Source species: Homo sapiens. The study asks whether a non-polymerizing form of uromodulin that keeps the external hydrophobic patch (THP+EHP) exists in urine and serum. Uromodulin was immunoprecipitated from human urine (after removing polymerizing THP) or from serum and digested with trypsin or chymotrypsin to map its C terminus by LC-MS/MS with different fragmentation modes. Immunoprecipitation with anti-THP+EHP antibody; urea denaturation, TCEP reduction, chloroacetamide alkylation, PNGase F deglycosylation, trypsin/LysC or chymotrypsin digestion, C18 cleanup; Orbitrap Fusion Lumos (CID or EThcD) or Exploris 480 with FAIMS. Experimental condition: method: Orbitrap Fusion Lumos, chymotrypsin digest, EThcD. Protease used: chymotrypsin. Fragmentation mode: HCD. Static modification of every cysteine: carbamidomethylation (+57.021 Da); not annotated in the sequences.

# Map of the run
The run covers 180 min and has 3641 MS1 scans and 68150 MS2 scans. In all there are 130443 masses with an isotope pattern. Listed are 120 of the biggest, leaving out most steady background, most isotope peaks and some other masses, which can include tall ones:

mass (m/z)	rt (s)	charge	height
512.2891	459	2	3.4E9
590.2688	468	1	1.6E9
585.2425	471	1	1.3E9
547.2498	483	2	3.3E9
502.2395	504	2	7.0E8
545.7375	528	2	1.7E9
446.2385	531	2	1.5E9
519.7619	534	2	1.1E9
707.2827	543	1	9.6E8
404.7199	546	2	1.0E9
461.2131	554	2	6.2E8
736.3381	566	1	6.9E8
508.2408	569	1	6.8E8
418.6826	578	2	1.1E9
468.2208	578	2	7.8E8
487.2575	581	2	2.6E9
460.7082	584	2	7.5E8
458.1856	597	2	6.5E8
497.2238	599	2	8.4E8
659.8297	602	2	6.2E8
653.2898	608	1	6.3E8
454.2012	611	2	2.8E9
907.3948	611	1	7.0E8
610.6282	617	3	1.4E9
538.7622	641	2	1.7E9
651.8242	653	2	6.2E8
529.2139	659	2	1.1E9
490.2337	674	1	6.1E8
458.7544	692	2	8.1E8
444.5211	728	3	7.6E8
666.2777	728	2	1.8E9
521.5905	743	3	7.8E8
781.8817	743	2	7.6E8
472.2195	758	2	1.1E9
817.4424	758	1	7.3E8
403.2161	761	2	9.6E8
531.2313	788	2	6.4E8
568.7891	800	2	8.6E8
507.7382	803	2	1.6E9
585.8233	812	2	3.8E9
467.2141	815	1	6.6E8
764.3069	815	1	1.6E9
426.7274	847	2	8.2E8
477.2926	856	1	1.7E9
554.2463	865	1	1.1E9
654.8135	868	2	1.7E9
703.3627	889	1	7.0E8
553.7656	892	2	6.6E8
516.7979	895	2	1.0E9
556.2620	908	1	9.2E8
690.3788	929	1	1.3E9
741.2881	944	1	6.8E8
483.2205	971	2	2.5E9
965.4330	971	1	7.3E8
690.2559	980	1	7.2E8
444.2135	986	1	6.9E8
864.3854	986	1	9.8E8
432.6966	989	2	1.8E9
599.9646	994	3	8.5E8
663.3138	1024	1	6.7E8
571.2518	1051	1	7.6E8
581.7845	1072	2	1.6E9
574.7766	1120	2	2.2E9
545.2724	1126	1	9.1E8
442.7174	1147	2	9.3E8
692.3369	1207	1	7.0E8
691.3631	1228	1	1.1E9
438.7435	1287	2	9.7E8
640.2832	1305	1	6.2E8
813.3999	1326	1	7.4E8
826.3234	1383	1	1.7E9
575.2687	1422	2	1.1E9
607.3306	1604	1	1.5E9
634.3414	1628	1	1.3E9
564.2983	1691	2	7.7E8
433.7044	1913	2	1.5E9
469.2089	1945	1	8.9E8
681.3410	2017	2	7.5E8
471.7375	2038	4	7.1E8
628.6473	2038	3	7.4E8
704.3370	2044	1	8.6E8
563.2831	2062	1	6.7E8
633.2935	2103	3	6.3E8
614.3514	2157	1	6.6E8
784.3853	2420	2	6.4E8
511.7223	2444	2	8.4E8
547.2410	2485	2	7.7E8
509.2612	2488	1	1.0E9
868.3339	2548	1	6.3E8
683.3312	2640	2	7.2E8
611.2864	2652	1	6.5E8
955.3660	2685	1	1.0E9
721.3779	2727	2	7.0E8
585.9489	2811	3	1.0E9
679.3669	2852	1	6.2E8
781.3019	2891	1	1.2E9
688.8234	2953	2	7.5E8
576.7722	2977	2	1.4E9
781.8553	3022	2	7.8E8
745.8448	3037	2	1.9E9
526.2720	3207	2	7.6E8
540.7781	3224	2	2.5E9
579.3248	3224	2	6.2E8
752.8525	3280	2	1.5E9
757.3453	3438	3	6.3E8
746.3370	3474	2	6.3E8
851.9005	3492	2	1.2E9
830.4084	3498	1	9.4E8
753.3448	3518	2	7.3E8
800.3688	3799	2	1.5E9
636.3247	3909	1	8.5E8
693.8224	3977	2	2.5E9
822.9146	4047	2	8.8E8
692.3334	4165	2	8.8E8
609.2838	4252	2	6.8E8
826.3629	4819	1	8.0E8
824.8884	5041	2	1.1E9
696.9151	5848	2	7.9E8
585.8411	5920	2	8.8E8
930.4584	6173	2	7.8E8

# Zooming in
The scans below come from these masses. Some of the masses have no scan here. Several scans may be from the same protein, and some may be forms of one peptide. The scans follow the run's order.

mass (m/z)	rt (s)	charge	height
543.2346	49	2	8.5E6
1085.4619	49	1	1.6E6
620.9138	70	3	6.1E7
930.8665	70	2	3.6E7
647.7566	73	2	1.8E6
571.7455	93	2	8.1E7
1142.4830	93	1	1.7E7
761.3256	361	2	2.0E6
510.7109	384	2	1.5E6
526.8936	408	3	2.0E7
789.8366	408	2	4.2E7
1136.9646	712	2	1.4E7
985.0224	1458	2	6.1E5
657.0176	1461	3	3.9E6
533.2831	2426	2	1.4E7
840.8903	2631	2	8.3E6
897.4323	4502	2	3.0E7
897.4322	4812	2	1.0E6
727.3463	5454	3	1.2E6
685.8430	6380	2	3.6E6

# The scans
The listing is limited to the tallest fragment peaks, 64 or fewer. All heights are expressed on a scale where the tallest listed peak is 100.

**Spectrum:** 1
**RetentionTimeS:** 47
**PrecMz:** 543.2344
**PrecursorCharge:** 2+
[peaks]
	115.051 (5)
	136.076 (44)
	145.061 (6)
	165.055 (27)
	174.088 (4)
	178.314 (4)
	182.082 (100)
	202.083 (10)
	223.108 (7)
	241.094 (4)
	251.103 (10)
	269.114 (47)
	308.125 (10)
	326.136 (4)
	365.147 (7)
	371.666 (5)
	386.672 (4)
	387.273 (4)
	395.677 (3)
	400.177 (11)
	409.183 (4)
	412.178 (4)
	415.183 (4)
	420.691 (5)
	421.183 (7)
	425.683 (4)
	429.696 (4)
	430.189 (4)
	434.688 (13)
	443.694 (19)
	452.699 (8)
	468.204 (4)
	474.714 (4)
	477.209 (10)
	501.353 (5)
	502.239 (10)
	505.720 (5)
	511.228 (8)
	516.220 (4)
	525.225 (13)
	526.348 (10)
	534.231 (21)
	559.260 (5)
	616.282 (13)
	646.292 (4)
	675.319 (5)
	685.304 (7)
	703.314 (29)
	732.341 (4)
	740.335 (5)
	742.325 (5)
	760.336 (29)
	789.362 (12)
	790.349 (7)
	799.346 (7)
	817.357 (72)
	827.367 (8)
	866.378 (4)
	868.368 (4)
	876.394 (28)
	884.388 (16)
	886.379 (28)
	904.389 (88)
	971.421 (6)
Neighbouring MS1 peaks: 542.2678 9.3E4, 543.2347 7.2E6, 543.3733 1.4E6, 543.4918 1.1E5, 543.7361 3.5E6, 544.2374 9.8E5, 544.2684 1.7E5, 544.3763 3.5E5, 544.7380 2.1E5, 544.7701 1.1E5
Leading candidate: GGSGSRGGSGGSY
How sure: firm
Peak labels:
115.051	b2
136.076	imm(Y)
145.061	GS internal
174.088	a3
182.082	y1
202.083	b3
241.094	b4-H2O
251.103	y2-H2O
269.114	y2
308.125	y3-H2O
326.136	y3
365.147	y4-H2O
371.666	b10-H2O++
400.177	b11-H2O++
409.183	b11++
443.694	b12-H2O++
452.699	b12++
477.209	y11-H2O++
502.239	b6
505.720	y12-H2O++
534.231	prec-H2O++
559.260	b7
616.282	b8
675.319	a9
685.304	b9-H2O
703.314	b9
732.341	a10
740.335	y8
742.325	b10-H2O
760.336	b10
789.362	a11
799.346	b11-H2O
817.357	b11
827.367	y9
866.378	y10-H2O
876.394	a12
884.388	y10
886.379	b12-H2O
904.389	b12
971.421	y11

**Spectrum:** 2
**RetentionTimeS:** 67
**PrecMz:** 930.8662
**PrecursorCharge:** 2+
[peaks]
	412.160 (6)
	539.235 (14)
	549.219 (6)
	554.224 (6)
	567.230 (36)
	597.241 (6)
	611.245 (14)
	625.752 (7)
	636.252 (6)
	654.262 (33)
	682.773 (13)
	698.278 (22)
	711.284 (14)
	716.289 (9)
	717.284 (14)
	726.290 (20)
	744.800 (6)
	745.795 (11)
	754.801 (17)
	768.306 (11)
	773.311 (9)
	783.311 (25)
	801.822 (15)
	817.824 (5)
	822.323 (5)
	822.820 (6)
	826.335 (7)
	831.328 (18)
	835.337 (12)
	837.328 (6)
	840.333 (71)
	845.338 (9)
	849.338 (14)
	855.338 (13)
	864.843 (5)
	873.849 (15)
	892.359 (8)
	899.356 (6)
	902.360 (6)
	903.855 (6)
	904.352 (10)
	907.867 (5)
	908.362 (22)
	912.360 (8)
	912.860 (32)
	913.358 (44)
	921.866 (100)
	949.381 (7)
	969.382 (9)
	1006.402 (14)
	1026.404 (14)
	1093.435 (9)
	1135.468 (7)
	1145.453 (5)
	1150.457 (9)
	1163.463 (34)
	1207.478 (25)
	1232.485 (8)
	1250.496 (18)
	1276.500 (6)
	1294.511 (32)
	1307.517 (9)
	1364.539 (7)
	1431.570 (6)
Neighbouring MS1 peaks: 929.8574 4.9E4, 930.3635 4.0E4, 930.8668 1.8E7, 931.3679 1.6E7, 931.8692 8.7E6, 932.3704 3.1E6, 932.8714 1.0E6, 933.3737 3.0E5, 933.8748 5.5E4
Leading candidate: GGGSGGGHSGGSGGGHSGGSGGNY
How sure: firm
Peak labels:
412.160	b7-H2O
539.235	a8
549.219	b8-H2O
554.224	y6
567.230	b8
611.245	y7
625.752	b17++
636.252	b9-H2O
654.262	b9
682.773	b19++
698.278	y8
711.284	b10
716.289	y17++
717.284	b20-H2O++
726.290	b20++
744.800	y18++
745.795	b21-H2O++
754.801	b21++
768.306	b11
773.311	y19++
783.311	b22++
801.822	y20++
831.328	b23-H2O++
835.337	y9
837.328	b12-H2O
840.333	b23++
845.338	y21++
855.338	b12
864.843	y22-H2O++
873.849	y22++
892.359	y10
902.360	y23++
912.360	b13
921.866	prec-H2O++
949.381	y11
969.382	b14
1006.402	y12
1026.404	b15
1093.435	y13
1135.468	a16
1145.453	b16-H2O
1150.457	y14
1163.463	b16
1207.478	y15
1232.485	b17-H2O
1250.496	b17
1276.500	y16-H2O
1294.511	y16
1307.517	b18
1364.539	b19
1431.570	y17

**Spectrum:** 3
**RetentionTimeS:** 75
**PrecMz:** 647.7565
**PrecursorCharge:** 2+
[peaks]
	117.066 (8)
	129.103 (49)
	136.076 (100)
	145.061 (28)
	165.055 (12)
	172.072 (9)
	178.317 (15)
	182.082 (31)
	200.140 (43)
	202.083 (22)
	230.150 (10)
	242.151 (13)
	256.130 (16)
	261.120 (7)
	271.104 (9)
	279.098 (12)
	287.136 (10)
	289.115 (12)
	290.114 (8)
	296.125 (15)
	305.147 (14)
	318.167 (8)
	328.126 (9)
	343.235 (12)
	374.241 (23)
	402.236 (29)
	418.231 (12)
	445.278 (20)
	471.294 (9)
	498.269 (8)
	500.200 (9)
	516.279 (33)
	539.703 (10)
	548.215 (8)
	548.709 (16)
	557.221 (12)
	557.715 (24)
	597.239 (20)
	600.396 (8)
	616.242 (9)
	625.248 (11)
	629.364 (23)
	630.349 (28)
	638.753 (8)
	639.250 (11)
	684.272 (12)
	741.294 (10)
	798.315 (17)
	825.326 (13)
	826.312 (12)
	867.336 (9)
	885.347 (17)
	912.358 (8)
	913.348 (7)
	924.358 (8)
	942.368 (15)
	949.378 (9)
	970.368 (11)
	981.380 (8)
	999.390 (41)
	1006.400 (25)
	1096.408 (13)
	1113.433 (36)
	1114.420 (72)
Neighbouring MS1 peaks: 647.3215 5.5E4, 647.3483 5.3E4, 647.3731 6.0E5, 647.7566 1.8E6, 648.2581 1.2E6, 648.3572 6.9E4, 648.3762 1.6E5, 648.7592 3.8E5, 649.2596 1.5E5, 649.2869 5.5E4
Relative to scan 2, this peptide measures about 566.22 Da lighter. Shared peaks include scan 2's y11 and y12. Shifted by that mass: that scan's b10 to 145.061 (b2 here), b11 to 202.083 (b3 here), b12 to 289.115 (b4 here), b16 to 597.239 (b8 here), b17 to 684.272 (b9 here).
Leading candidate: SGGSGGGHSGGSGGNY
How sure: firm
Peak labels:
117.066	a2
136.076	imm(Y)
145.061	b2
172.072	GN internal
182.082	y1
202.083	b3
261.120	a4
271.104	b4-H2O
279.098	y2-NH3
289.115	b4
290.114	b8-H2O++
296.125	y2
328.126	b5-H2O
500.200	b14++
548.215	b15-H2O++
548.709	b15-NH3++
557.221	b15++
597.239	b8
638.753	prec-H2O++
639.250	prec-NH3++
684.272	b9
741.294	b10
798.315	b11
867.336	b12-H2O
885.347	b12
924.358	b13-H2O
942.368	b13
949.378	y11
981.380	b14-H2O
999.390	b14
1006.400	y12
1096.408	b15-NH3
1113.433	b15

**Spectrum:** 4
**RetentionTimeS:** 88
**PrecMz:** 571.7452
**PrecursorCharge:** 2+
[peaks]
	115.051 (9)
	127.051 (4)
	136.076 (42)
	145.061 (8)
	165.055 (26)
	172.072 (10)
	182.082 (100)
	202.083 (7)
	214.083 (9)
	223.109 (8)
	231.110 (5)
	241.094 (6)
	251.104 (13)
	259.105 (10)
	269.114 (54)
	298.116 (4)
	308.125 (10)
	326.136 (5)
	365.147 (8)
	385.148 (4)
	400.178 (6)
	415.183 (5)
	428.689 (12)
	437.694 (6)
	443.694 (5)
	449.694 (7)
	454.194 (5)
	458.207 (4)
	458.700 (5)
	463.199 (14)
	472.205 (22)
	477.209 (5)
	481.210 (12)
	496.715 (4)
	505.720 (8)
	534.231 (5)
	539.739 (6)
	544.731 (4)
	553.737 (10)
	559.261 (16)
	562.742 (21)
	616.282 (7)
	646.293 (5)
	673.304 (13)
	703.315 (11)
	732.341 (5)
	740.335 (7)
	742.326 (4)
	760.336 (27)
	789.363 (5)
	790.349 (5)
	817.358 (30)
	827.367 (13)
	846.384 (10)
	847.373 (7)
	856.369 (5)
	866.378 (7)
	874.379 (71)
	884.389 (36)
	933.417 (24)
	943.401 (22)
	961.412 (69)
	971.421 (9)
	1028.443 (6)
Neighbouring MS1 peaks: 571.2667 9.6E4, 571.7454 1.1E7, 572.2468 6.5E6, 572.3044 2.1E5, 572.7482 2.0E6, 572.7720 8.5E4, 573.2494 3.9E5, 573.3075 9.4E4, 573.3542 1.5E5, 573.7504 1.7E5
Against scan 1, this peptide measures about 57.02 Da heavier. Recurring here: scan 1's b2, y1, y2, y3, y8, y9, y10 and y11. Shifted by that mass: scan 1's b3 to 259.105 (b4 here), b6 to 559.261 (b7 here), b7 to 616.282 (b8 here), b8 to 673.304 (b9 here), b9 to 760.336 (b10 here).
Leading candidate: GGGSGSRGGSGGSY
How sure: firm
Peak labels:
115.051	b2
127.051	GS-H2O internal
136.076	imm(Y)
145.061	GS internal
172.072	b3
182.082	y1
202.083	GGS internal
231.110	a4
241.094	b4-H2O
251.104	y2-H2O
259.105	b4
269.114	y2
298.116	b5-H2O
308.125	y3-H2O
326.136	y3
365.147	y4-H2O
385.148	b6-H2O
400.178	b11-H2O++
428.689	b12-H2O++
437.694	b12++
472.205	b13-H2O++
477.209	y11-H2O++
481.210	b13++
505.720	y12-H2O++
534.231	y13-H2O++
559.261	b7
562.742	prec-H2O++
616.282	b8
673.304	b9
732.341	a10
740.335	y8
742.326	b10-H2O
760.336	b10
789.363	a11
817.358	b11
827.367	y9
846.384	a12
856.369	b12-H2O
866.378	y10-H2O
874.379	b12
884.389	y10
933.417	a13
943.401	b13-H2O
961.412	b13
971.421	y11
1028.443	y12

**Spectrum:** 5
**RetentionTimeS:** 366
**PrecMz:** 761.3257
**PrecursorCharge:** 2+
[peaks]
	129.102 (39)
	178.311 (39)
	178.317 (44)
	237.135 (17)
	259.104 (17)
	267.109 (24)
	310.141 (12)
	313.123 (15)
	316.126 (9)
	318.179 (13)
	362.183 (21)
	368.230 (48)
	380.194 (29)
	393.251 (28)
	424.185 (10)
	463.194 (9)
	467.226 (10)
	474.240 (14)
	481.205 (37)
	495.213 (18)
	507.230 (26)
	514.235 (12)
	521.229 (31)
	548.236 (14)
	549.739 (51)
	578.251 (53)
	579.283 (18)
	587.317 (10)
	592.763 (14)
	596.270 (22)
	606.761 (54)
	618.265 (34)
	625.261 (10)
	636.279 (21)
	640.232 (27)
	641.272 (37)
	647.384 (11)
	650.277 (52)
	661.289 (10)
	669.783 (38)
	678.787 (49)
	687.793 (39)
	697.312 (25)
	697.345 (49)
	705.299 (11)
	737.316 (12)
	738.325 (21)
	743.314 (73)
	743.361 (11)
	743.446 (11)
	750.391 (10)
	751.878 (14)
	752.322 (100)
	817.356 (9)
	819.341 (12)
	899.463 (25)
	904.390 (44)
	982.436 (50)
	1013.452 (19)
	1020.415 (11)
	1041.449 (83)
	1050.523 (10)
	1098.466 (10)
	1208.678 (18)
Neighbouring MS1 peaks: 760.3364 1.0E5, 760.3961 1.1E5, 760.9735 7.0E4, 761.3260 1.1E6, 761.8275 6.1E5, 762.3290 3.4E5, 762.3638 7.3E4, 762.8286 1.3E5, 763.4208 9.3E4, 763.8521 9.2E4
Leading candidate: GGSGSRGGSGGSHGGGSGF
How sure: firm
Peak labels:
259.104	b4
310.141	y3
424.185	y5
463.194	y6-H2O
481.205	y6
521.229	b13++
549.739	b14++
578.251	b15++
606.761	b16++
618.265	y7
641.272	b17-H2O++
650.277	b17++
669.783	b18-H2O++
678.787	b18++
705.299	y8
743.314	b10-NH3
752.322	prec-H2O++
817.356	b11
819.341	y10
904.390	b12
1013.452	a13
1020.415	y13
1041.449	b13
1098.466	b14

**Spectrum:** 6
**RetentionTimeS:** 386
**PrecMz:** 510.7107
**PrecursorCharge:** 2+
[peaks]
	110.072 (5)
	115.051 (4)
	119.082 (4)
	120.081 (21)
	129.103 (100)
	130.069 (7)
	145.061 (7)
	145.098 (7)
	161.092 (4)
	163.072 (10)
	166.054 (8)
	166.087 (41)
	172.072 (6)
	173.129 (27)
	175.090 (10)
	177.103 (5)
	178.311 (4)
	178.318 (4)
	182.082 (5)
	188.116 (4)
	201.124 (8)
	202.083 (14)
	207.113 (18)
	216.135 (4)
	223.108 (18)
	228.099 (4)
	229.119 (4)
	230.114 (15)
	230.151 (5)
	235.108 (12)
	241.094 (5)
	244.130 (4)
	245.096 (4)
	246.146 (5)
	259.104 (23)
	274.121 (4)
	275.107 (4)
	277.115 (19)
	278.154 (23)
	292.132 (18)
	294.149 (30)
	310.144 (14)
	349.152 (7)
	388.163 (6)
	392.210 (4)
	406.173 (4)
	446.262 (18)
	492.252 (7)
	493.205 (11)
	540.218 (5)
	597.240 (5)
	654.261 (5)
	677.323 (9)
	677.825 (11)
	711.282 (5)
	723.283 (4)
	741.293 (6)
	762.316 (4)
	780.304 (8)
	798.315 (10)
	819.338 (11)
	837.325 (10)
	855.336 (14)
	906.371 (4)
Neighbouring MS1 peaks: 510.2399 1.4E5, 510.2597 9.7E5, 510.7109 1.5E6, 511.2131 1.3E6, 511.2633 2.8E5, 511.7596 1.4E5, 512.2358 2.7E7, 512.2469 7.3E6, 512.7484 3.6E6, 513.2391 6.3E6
Against scan 5, this peptide measures about 501.23 Da lighter. Recurring here: that scan's b4, y3 and y10. Moved by the same mass: scan 5's b13 to 540.218 (b7 here), b14 to 597.240 (b8 here).
Leading candidate: GGSGGSHGGGSGF
How sure: good
Peak labels:
110.072	imm(H)
115.051	b2
120.081	imm(F)
166.087	y1
172.072	GGG internal
202.083	b3
223.108	y2
241.094	b4-H2O
259.104	b4
292.132	y3-H2O
310.144	y3
349.152	y4-H2O
406.173	y5-H2O
540.218	b7
597.240	b8
654.261	b9
711.282	b10
762.316	y9
780.304	b11-H2O
798.315	b11
819.338	y10
837.325	b12-H2O
855.336	b12
906.371	y11

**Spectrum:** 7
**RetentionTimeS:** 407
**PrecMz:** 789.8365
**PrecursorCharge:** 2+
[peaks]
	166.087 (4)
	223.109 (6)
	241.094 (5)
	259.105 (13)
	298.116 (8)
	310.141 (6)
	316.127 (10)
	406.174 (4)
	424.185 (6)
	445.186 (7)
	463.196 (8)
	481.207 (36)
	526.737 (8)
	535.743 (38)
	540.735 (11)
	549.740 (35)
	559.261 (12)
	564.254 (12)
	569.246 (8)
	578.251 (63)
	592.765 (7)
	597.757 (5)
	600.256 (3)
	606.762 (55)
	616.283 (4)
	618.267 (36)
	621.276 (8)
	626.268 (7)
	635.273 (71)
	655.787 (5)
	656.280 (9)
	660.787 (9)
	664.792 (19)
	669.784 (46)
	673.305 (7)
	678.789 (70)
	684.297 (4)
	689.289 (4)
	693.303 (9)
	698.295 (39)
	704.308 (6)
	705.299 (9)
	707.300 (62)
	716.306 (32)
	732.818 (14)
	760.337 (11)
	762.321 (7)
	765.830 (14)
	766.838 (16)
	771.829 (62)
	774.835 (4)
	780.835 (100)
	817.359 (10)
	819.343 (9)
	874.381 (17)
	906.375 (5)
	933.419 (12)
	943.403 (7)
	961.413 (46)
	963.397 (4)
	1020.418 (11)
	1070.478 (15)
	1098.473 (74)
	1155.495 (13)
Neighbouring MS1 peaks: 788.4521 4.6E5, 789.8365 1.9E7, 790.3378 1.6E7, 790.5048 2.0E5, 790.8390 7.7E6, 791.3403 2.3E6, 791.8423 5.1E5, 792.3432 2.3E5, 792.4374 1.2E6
Compared with scan 5, the neutral mass is about 57.02 Da heavier. Recurring here: scan 5's y3, y5, y6, y7, y8, y10 and y13. Shifted by that mass, divided by the ion's charge: scan 5's b4 to 316.127 (b5 here), b11 to 874.381 (b12 here), b12 to 961.413 (b13 here), b13 to 1098.473 (b14 here), b13++ to 549.740 (b14++ here).
Leading candidate: GGGSGSRGGSGGSHGGGSGF
How sure: firm
Peak labels:
166.087	y1
223.109	y2
241.094	b4-H2O
259.105	b4
298.116	b5-H2O
310.141	y3
316.127	b5
406.174	y5-H2O
424.185	y5
463.196	y6-H2O
481.207	y6
540.735	b14-H2O++
549.740	b14++
559.261	b7
569.246	b15-H2O++
578.251	b15++
597.757	b16-H2O++
600.256	y7-H2O
606.762	b16++
616.283	b8
618.267	y7
626.268	b17-H2O++
635.273	b17++
656.280	b9-NH3
660.787	y16++
669.784	b18-H2O++
673.305	b9
678.789	b18++
698.295	b19-H2O++
704.308	y17++
705.299	y8
707.300	b19++
732.818	y18++
760.337	b10
762.321	y9
780.835	prec-H2O++
817.359	b11
819.343	y10
874.381	b12
906.375	y11
933.419	a13
943.403	b13-H2O
961.413	b13
963.397	y12
1020.418	y13
1070.478	a14
1098.473	b14
1155.495	b15

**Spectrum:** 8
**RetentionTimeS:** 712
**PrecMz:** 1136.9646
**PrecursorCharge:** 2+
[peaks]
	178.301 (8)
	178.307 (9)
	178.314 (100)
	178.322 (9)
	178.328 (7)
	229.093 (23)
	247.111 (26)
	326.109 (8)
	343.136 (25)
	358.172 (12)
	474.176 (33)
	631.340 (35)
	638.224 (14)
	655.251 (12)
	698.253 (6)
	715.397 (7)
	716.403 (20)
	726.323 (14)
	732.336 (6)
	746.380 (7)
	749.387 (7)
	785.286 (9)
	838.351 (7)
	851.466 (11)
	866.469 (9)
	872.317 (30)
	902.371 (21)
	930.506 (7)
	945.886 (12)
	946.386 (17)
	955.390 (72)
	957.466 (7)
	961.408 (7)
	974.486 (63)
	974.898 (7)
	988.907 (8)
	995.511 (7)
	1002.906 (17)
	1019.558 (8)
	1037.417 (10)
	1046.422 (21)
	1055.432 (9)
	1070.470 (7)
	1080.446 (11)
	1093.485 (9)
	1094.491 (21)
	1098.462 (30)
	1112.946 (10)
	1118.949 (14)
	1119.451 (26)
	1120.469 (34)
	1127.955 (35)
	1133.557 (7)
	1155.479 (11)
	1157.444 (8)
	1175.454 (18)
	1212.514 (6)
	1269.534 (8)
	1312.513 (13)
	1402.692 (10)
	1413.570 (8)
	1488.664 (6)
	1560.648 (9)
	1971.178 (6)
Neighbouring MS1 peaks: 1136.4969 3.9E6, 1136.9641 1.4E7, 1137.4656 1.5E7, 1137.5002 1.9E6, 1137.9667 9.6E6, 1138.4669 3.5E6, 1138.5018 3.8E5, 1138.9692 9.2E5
Against scan 7, the neutral mass is about 694.26 Da heavier. Shared peaks include scan 7's b13, b14 and b15. Moved by the same mass: scan 7's y6 to 1175.454 (y14 here), y7 to 1312.513 (y15 here).
Leading candidate: GGGSGSRGGSGGSHGGGSGFGGESGGSY
How sure: good
Peak labels:
902.371	b23++
945.886	b24++
946.386	b24++ 13C
961.408	b13
1002.906	b26++
1037.417	b27-H2O++
1046.422	b27++
1070.470	a14
1080.446	b14-H2O
1098.462	b14
1127.955	prec-H2O++
1155.479	b15
1157.444	y14-H2O
1175.454	y14
1212.514	b16
1269.534	b17
1312.513	y15
1413.570	b19
1560.648	b20

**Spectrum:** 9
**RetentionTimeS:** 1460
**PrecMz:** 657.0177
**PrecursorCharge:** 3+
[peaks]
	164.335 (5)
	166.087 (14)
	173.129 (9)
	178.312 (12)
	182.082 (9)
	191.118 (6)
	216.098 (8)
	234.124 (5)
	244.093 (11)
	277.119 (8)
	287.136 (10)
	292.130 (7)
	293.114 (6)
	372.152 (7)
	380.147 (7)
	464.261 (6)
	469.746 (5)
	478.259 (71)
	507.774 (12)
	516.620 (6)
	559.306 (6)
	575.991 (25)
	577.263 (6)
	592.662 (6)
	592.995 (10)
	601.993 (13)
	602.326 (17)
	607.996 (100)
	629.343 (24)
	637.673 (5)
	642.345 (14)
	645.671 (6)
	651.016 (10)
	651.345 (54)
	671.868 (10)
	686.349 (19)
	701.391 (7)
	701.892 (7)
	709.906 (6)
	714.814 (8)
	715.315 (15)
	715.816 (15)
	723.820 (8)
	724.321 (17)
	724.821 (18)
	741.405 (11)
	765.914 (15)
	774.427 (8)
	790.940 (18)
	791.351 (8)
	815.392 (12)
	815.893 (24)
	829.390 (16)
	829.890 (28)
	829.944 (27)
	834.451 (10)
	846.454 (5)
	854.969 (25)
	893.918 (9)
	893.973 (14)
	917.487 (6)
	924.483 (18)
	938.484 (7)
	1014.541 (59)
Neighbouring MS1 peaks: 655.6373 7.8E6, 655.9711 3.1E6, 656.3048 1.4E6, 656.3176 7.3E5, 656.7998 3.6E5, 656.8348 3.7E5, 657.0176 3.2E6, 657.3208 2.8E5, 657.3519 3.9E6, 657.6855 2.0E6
Leading candidate: NEQVRTARPPLREQQF
How sure: firm
Peak labels:
166.087	y1
216.098	a2
244.093	b2
277.119	y2-NH3
372.152	b3
469.746	b8-NH3++
478.259	b8++
507.774	y8++
575.991	y14+++
651.016	prec-H2O+++
651.345	prec-NH3+++
671.868	y11++
701.391	b12-NH3++
701.892	b12-NH3++ 13C
709.906	b12++
741.405	y12-NH3++
765.914	b13-NH3++
774.427	b13++
790.940	y13-NH3++
829.944	b14-NH3++
854.969	y14-NH3++
893.973	b15-NH3++
917.487	y7
938.484	b8-NH3
1014.541	y8

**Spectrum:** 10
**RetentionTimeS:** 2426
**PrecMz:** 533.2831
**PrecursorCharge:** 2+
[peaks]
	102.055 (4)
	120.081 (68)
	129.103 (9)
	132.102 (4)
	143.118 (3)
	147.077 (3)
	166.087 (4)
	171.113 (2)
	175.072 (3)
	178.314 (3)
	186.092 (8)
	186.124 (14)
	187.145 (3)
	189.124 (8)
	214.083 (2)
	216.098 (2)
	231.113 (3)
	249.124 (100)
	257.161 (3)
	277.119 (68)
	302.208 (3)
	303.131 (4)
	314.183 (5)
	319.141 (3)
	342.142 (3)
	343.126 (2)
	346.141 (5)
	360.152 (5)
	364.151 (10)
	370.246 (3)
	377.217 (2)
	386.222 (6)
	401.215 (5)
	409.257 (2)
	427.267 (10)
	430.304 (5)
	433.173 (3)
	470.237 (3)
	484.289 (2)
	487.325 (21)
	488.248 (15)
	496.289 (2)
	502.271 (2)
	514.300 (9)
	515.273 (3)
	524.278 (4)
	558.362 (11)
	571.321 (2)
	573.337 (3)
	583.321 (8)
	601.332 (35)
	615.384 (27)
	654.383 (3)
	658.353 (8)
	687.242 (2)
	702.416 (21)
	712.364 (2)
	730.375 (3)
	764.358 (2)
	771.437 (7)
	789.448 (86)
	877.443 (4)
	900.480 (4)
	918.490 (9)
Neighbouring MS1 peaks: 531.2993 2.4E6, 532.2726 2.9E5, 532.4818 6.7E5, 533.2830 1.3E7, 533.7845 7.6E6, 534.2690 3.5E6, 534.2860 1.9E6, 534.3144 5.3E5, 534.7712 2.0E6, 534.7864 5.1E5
Leading candidate: FESSGAGKIGL
How sure: firm
Peak labels:
102.055	imm(E)
120.081	imm(F)
132.102	y1
147.077	SS-CO internal
171.113	y2-H2O
175.072	SS internal
186.124	GK internal
189.124	y2
216.098	SGA internal
249.124	a2
257.161	AGK internal
277.119	b2
302.208	y3
303.131	SSGA internal
314.183	GAGK internal
346.141	b3-H2O
364.151	b3
370.246	AGKI internal
386.222	y9-H2O++
430.304	y4
433.173	b4-H2O
487.325	y5
524.278	prec-H2O++
558.362	y6
615.384	y7
702.416	y8
764.358	b8
771.437	y9-H2O
789.448	y9
877.443	b9
900.480	y10-H2O
918.490	y10

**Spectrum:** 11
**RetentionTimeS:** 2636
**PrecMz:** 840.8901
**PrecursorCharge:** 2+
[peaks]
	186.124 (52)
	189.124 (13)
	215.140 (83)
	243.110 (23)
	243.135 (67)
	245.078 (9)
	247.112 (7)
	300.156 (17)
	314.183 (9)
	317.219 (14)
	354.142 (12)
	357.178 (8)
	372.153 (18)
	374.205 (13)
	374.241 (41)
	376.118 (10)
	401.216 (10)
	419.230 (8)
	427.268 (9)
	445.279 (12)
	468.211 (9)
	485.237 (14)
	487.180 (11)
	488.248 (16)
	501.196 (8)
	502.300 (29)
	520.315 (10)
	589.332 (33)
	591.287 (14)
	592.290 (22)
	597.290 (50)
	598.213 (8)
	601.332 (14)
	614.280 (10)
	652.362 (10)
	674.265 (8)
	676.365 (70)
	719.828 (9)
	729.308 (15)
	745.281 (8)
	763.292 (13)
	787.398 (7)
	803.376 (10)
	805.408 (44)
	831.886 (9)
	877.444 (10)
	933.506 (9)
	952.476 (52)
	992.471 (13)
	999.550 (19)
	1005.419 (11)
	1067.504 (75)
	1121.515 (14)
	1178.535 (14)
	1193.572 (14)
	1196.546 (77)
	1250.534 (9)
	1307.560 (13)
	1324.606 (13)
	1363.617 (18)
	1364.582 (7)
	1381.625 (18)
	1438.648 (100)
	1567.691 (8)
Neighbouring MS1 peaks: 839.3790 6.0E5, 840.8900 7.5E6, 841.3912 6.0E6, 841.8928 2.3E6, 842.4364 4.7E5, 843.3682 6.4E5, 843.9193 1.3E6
Leading candidate: LEGGQEDFESSGAGKIG
How sure: firm
Peak labels:
186.124	GK internal
189.124	y2
215.140	a2
243.110	GGQ internal
243.135	b2
245.078	ED internal
300.156	b3
314.183	GAGK internal
317.219	y3
357.178	b4
372.153	EGGQ internal
374.241	y4
445.279	y5
468.211	b5-NH3
485.237	b5
502.300	y6
589.332	y7
614.280	b6
676.365	y8
719.828	y15++
729.308	b7
787.398	y9-H2O
803.376	b16++
805.408	y9
831.886	prec-H2O++
952.476	y10
1005.419	b9
1067.504	y11
1178.535	y12-H2O
1196.546	y12
1324.606	y13
1363.617	y14-H2O
1381.625	y14
1438.648	y15
1567.691	y16

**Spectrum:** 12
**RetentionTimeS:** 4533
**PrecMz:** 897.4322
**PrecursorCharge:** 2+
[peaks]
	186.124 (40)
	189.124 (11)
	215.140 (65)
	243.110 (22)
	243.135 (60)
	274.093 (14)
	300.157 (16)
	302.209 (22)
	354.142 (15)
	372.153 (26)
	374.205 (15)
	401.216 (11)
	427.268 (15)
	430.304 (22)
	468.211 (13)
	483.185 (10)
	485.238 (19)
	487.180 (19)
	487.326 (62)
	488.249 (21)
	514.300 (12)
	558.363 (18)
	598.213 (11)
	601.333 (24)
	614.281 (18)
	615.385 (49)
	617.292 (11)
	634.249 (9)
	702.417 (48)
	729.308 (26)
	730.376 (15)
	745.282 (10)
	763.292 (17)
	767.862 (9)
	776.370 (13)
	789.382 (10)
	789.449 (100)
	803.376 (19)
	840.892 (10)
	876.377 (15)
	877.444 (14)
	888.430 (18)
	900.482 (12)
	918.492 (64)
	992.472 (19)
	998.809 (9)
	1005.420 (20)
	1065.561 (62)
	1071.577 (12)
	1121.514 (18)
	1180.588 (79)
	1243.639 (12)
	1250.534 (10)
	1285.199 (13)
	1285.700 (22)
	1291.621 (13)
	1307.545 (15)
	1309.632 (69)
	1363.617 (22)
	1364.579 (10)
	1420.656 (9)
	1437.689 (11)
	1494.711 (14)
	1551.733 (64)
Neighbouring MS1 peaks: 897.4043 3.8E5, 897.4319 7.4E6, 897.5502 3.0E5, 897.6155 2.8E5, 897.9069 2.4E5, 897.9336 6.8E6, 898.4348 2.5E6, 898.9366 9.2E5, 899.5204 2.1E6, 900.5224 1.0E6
Compared with scan 11, the neutral mass is about 113.08 Da heavier. Recurring here: that scan's b2, b3, b5, b6, b7, b9 and b16++. Shifted by that mass: that scan's y2 to 302.209 (y3 here), y3 to 430.304 (y4 here), y4 to 487.326 (y5 here), y5 to 558.363 (y6 here), y6 to 615.385 (y7 here).
Leading candidate: LEGGQEDFESSGAGKIGL
How sure: firm
Peak labels:
186.124	GK internal
189.124	y2
215.140	a2
243.110	GGQ internal
243.135	b2
300.157	b3
302.209	y3
372.153	EGGQ internal
430.304	y4
468.211	b5-NH3
485.238	b5
487.326	y5
558.363	y6
614.281	b6
615.385	y7
702.417	y8
729.308	b7
767.862	y16-NH3++
776.370	y16++
789.449	y9
803.376	b16++
840.892	y17++
876.377	b8
888.430	prec-H2O++
900.482	y10-H2O
918.492	y10
1005.420	b9
1065.561	y11
1180.588	y12
1291.621	y13-H2O
1307.545	b13
1309.632	y13
1420.656	y14-NH3
1437.689	y14
1494.711	y15
1551.733	y16

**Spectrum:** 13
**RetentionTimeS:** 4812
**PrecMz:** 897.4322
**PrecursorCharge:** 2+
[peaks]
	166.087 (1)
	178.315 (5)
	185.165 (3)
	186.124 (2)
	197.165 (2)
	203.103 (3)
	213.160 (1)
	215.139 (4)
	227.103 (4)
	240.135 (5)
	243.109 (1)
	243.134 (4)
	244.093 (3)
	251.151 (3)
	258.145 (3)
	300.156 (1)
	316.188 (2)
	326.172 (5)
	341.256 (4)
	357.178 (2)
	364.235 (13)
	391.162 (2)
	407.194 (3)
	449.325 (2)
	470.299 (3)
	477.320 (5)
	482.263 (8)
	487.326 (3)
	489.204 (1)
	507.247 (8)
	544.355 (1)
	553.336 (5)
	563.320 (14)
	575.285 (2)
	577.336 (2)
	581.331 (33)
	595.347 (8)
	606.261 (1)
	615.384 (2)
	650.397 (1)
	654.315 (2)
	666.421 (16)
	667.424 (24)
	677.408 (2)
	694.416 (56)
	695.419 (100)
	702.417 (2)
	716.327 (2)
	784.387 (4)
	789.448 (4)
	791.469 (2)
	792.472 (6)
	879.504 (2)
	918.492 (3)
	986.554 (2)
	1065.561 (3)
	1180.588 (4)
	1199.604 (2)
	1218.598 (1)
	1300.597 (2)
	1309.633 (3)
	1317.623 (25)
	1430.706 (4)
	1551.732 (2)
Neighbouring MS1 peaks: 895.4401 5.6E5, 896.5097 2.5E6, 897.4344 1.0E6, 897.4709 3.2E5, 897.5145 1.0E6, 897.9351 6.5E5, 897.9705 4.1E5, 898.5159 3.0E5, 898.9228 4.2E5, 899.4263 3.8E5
Same precursor as scan 12, but 5 min later. Shared peaks include that scan's y7, y8, y9, y10, y11, y12, y13 and y16.
Leading candidate: LEGGQEDFESSGAGKIGL
How sure: good
Peak labels:
215.139	a2
243.134	b2
300.156	b3
357.178	b4
470.299	y5-NH3
487.326	y5
615.384	y7
702.417	y8
789.448	y9
918.492	y10
1065.561	y11
1180.588	y12
1309.633	y13
1551.732	y16

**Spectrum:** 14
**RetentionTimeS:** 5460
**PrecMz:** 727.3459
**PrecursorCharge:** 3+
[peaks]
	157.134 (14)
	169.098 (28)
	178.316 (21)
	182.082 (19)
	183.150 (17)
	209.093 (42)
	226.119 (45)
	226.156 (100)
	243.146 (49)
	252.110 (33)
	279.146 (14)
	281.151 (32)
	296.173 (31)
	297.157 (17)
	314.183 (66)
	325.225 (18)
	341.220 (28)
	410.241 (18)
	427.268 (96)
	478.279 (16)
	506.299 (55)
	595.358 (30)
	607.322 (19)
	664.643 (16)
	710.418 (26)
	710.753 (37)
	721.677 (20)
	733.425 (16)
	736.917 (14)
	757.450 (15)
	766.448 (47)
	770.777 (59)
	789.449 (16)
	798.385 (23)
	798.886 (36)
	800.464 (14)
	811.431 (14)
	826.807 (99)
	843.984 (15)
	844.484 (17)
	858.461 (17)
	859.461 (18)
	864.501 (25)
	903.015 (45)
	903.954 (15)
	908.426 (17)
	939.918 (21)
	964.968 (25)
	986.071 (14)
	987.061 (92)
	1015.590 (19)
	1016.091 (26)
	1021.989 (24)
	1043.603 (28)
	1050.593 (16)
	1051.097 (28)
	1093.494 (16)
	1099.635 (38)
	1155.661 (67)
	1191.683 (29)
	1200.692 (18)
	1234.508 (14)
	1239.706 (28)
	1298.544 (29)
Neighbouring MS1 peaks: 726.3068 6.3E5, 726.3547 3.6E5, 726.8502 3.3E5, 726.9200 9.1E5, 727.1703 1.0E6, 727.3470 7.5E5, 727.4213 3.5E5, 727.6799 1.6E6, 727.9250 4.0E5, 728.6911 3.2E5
Leading candidate: HNLLEGGQEDFESSGAGKIGL, carrying a sodium ion in place of a proton (+21.982 Da) at an undetermined site
How sure: tentative
Peak labels:
252.110	b2
478.279	b4
607.322	b5
721.677	prec-NH3+++
789.449	y9
908.426	y18++
939.918	b18++
964.968	y19++
1021.989	y20++
1093.494	b10

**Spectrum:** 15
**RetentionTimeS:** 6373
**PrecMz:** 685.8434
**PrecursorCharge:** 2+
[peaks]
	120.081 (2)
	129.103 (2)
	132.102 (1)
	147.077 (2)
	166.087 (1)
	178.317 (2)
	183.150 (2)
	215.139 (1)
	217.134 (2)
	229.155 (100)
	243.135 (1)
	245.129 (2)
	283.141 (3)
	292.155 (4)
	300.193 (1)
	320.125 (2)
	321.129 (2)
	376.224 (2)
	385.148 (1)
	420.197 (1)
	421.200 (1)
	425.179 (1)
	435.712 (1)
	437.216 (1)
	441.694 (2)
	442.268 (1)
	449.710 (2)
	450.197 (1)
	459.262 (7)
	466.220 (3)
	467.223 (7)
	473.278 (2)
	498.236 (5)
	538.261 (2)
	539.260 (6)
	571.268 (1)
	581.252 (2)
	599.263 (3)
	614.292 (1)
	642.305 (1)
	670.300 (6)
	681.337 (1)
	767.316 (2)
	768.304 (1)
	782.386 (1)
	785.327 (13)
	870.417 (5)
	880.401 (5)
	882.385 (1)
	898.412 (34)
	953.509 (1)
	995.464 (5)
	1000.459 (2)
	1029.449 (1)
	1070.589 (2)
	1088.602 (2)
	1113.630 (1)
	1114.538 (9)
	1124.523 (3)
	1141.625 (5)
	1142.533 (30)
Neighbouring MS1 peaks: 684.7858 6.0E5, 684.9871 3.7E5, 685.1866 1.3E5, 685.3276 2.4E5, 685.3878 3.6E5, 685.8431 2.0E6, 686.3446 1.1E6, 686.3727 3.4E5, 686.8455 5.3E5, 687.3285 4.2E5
Leading candidate: CTVTHADLPFPL
How sure: firm
Peak labels:
120.081	imm(F)
132.102	y1
217.134	PF-CO internal
229.155	y2
245.129	PF internal
376.224	y3
425.179	THAD internal
437.216	HADL internal
449.710	b8++
473.278	y4
498.236	b9++
571.268	a5
581.252	b5-H2O
599.263	b5
642.305	a6
670.300	b6
767.316	b7-H2O
785.327	b7
870.417	a8
880.401	b8-H2O
898.412	b8
995.464	b9
1114.538	a10
1124.523	b10-H2O
1142.533	b10

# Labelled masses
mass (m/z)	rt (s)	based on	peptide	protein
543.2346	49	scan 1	GGSGSRGGSGGSY	KRT9 (or a close relative), a contaminant
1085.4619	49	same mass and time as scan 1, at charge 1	GGSGSRGGSGGSY	KRT9 (or a close relative), a contaminant
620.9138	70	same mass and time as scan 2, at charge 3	GGGSGGGHSGGSGGGHSGGSGGNY	KRT9 (or a close relative), a contaminant
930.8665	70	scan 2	GGGSGGGHSGGSGGGHSGGSGGNY	KRT9 (or a close relative), a contaminant
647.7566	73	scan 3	SGGSGGGHSGGSGGNY	KRT9 (or a close relative), a contaminant
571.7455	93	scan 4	GGGSGSRGGSGGSY	KRT9 (or a close relative), a contaminant
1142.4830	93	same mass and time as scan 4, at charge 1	GGGSGSRGGSGGSY	KRT9 (or a close relative), a contaminant
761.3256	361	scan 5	GGSGSRGGSGGSHGGGSGF	KRT9 (or a close relative), a contaminant
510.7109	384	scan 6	GGSGGSHGGGSGF	KRT9 (or a close relative), a contaminant
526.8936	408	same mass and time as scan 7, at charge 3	GGGSGSRGGSGGSHGGGSGF	KRT9 (or a close relative), a contaminant
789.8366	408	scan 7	GGGSGSRGGSGGSHGGGSGF	KRT9 (or a close relative), a contaminant
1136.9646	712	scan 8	GGGSGSRGGSGGSHGGGSGFGGESGGSY	KRT9 (or a close relative), a contaminant
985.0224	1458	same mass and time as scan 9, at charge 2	NEQVRTARPPLREQQF	-
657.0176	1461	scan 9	NEQVRTARPPLREQQF	-
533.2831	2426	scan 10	FESSGAGKIGL	KRT9 (or a close relative), a contaminant
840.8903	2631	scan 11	LEGGQEDFESSGAGKIG	KRT9 (or a close relative), a contaminant
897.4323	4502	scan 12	LEGGQEDFESSGAGKIGL	KRT9 (or a close relative), a contaminant
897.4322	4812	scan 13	LEGGQEDFESSGAGKIGL	KRT9 (or a close relative), a contaminant
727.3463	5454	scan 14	HNLLEGGQEDFESSGAGKIGL + a sodium ion in place of a proton (+21.982 Da) (site open) (only a guess)	KRT9 (or a close relative), a contaminant, if the peptide is right
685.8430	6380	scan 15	CTVTHADLPFPL	-

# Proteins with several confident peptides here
- Scans 1, 2, 3, 4, 5, 6, 7, 8, 10, 11, 12 and 13: 11 peptides of Keratin, type I cytoskeletal 9 (KRT9, P35527), a common contaminant. These scans cover residues 458-475, 507-520, 535-558 and 573-600 of its 623 residues. Scan 14 may belong here too.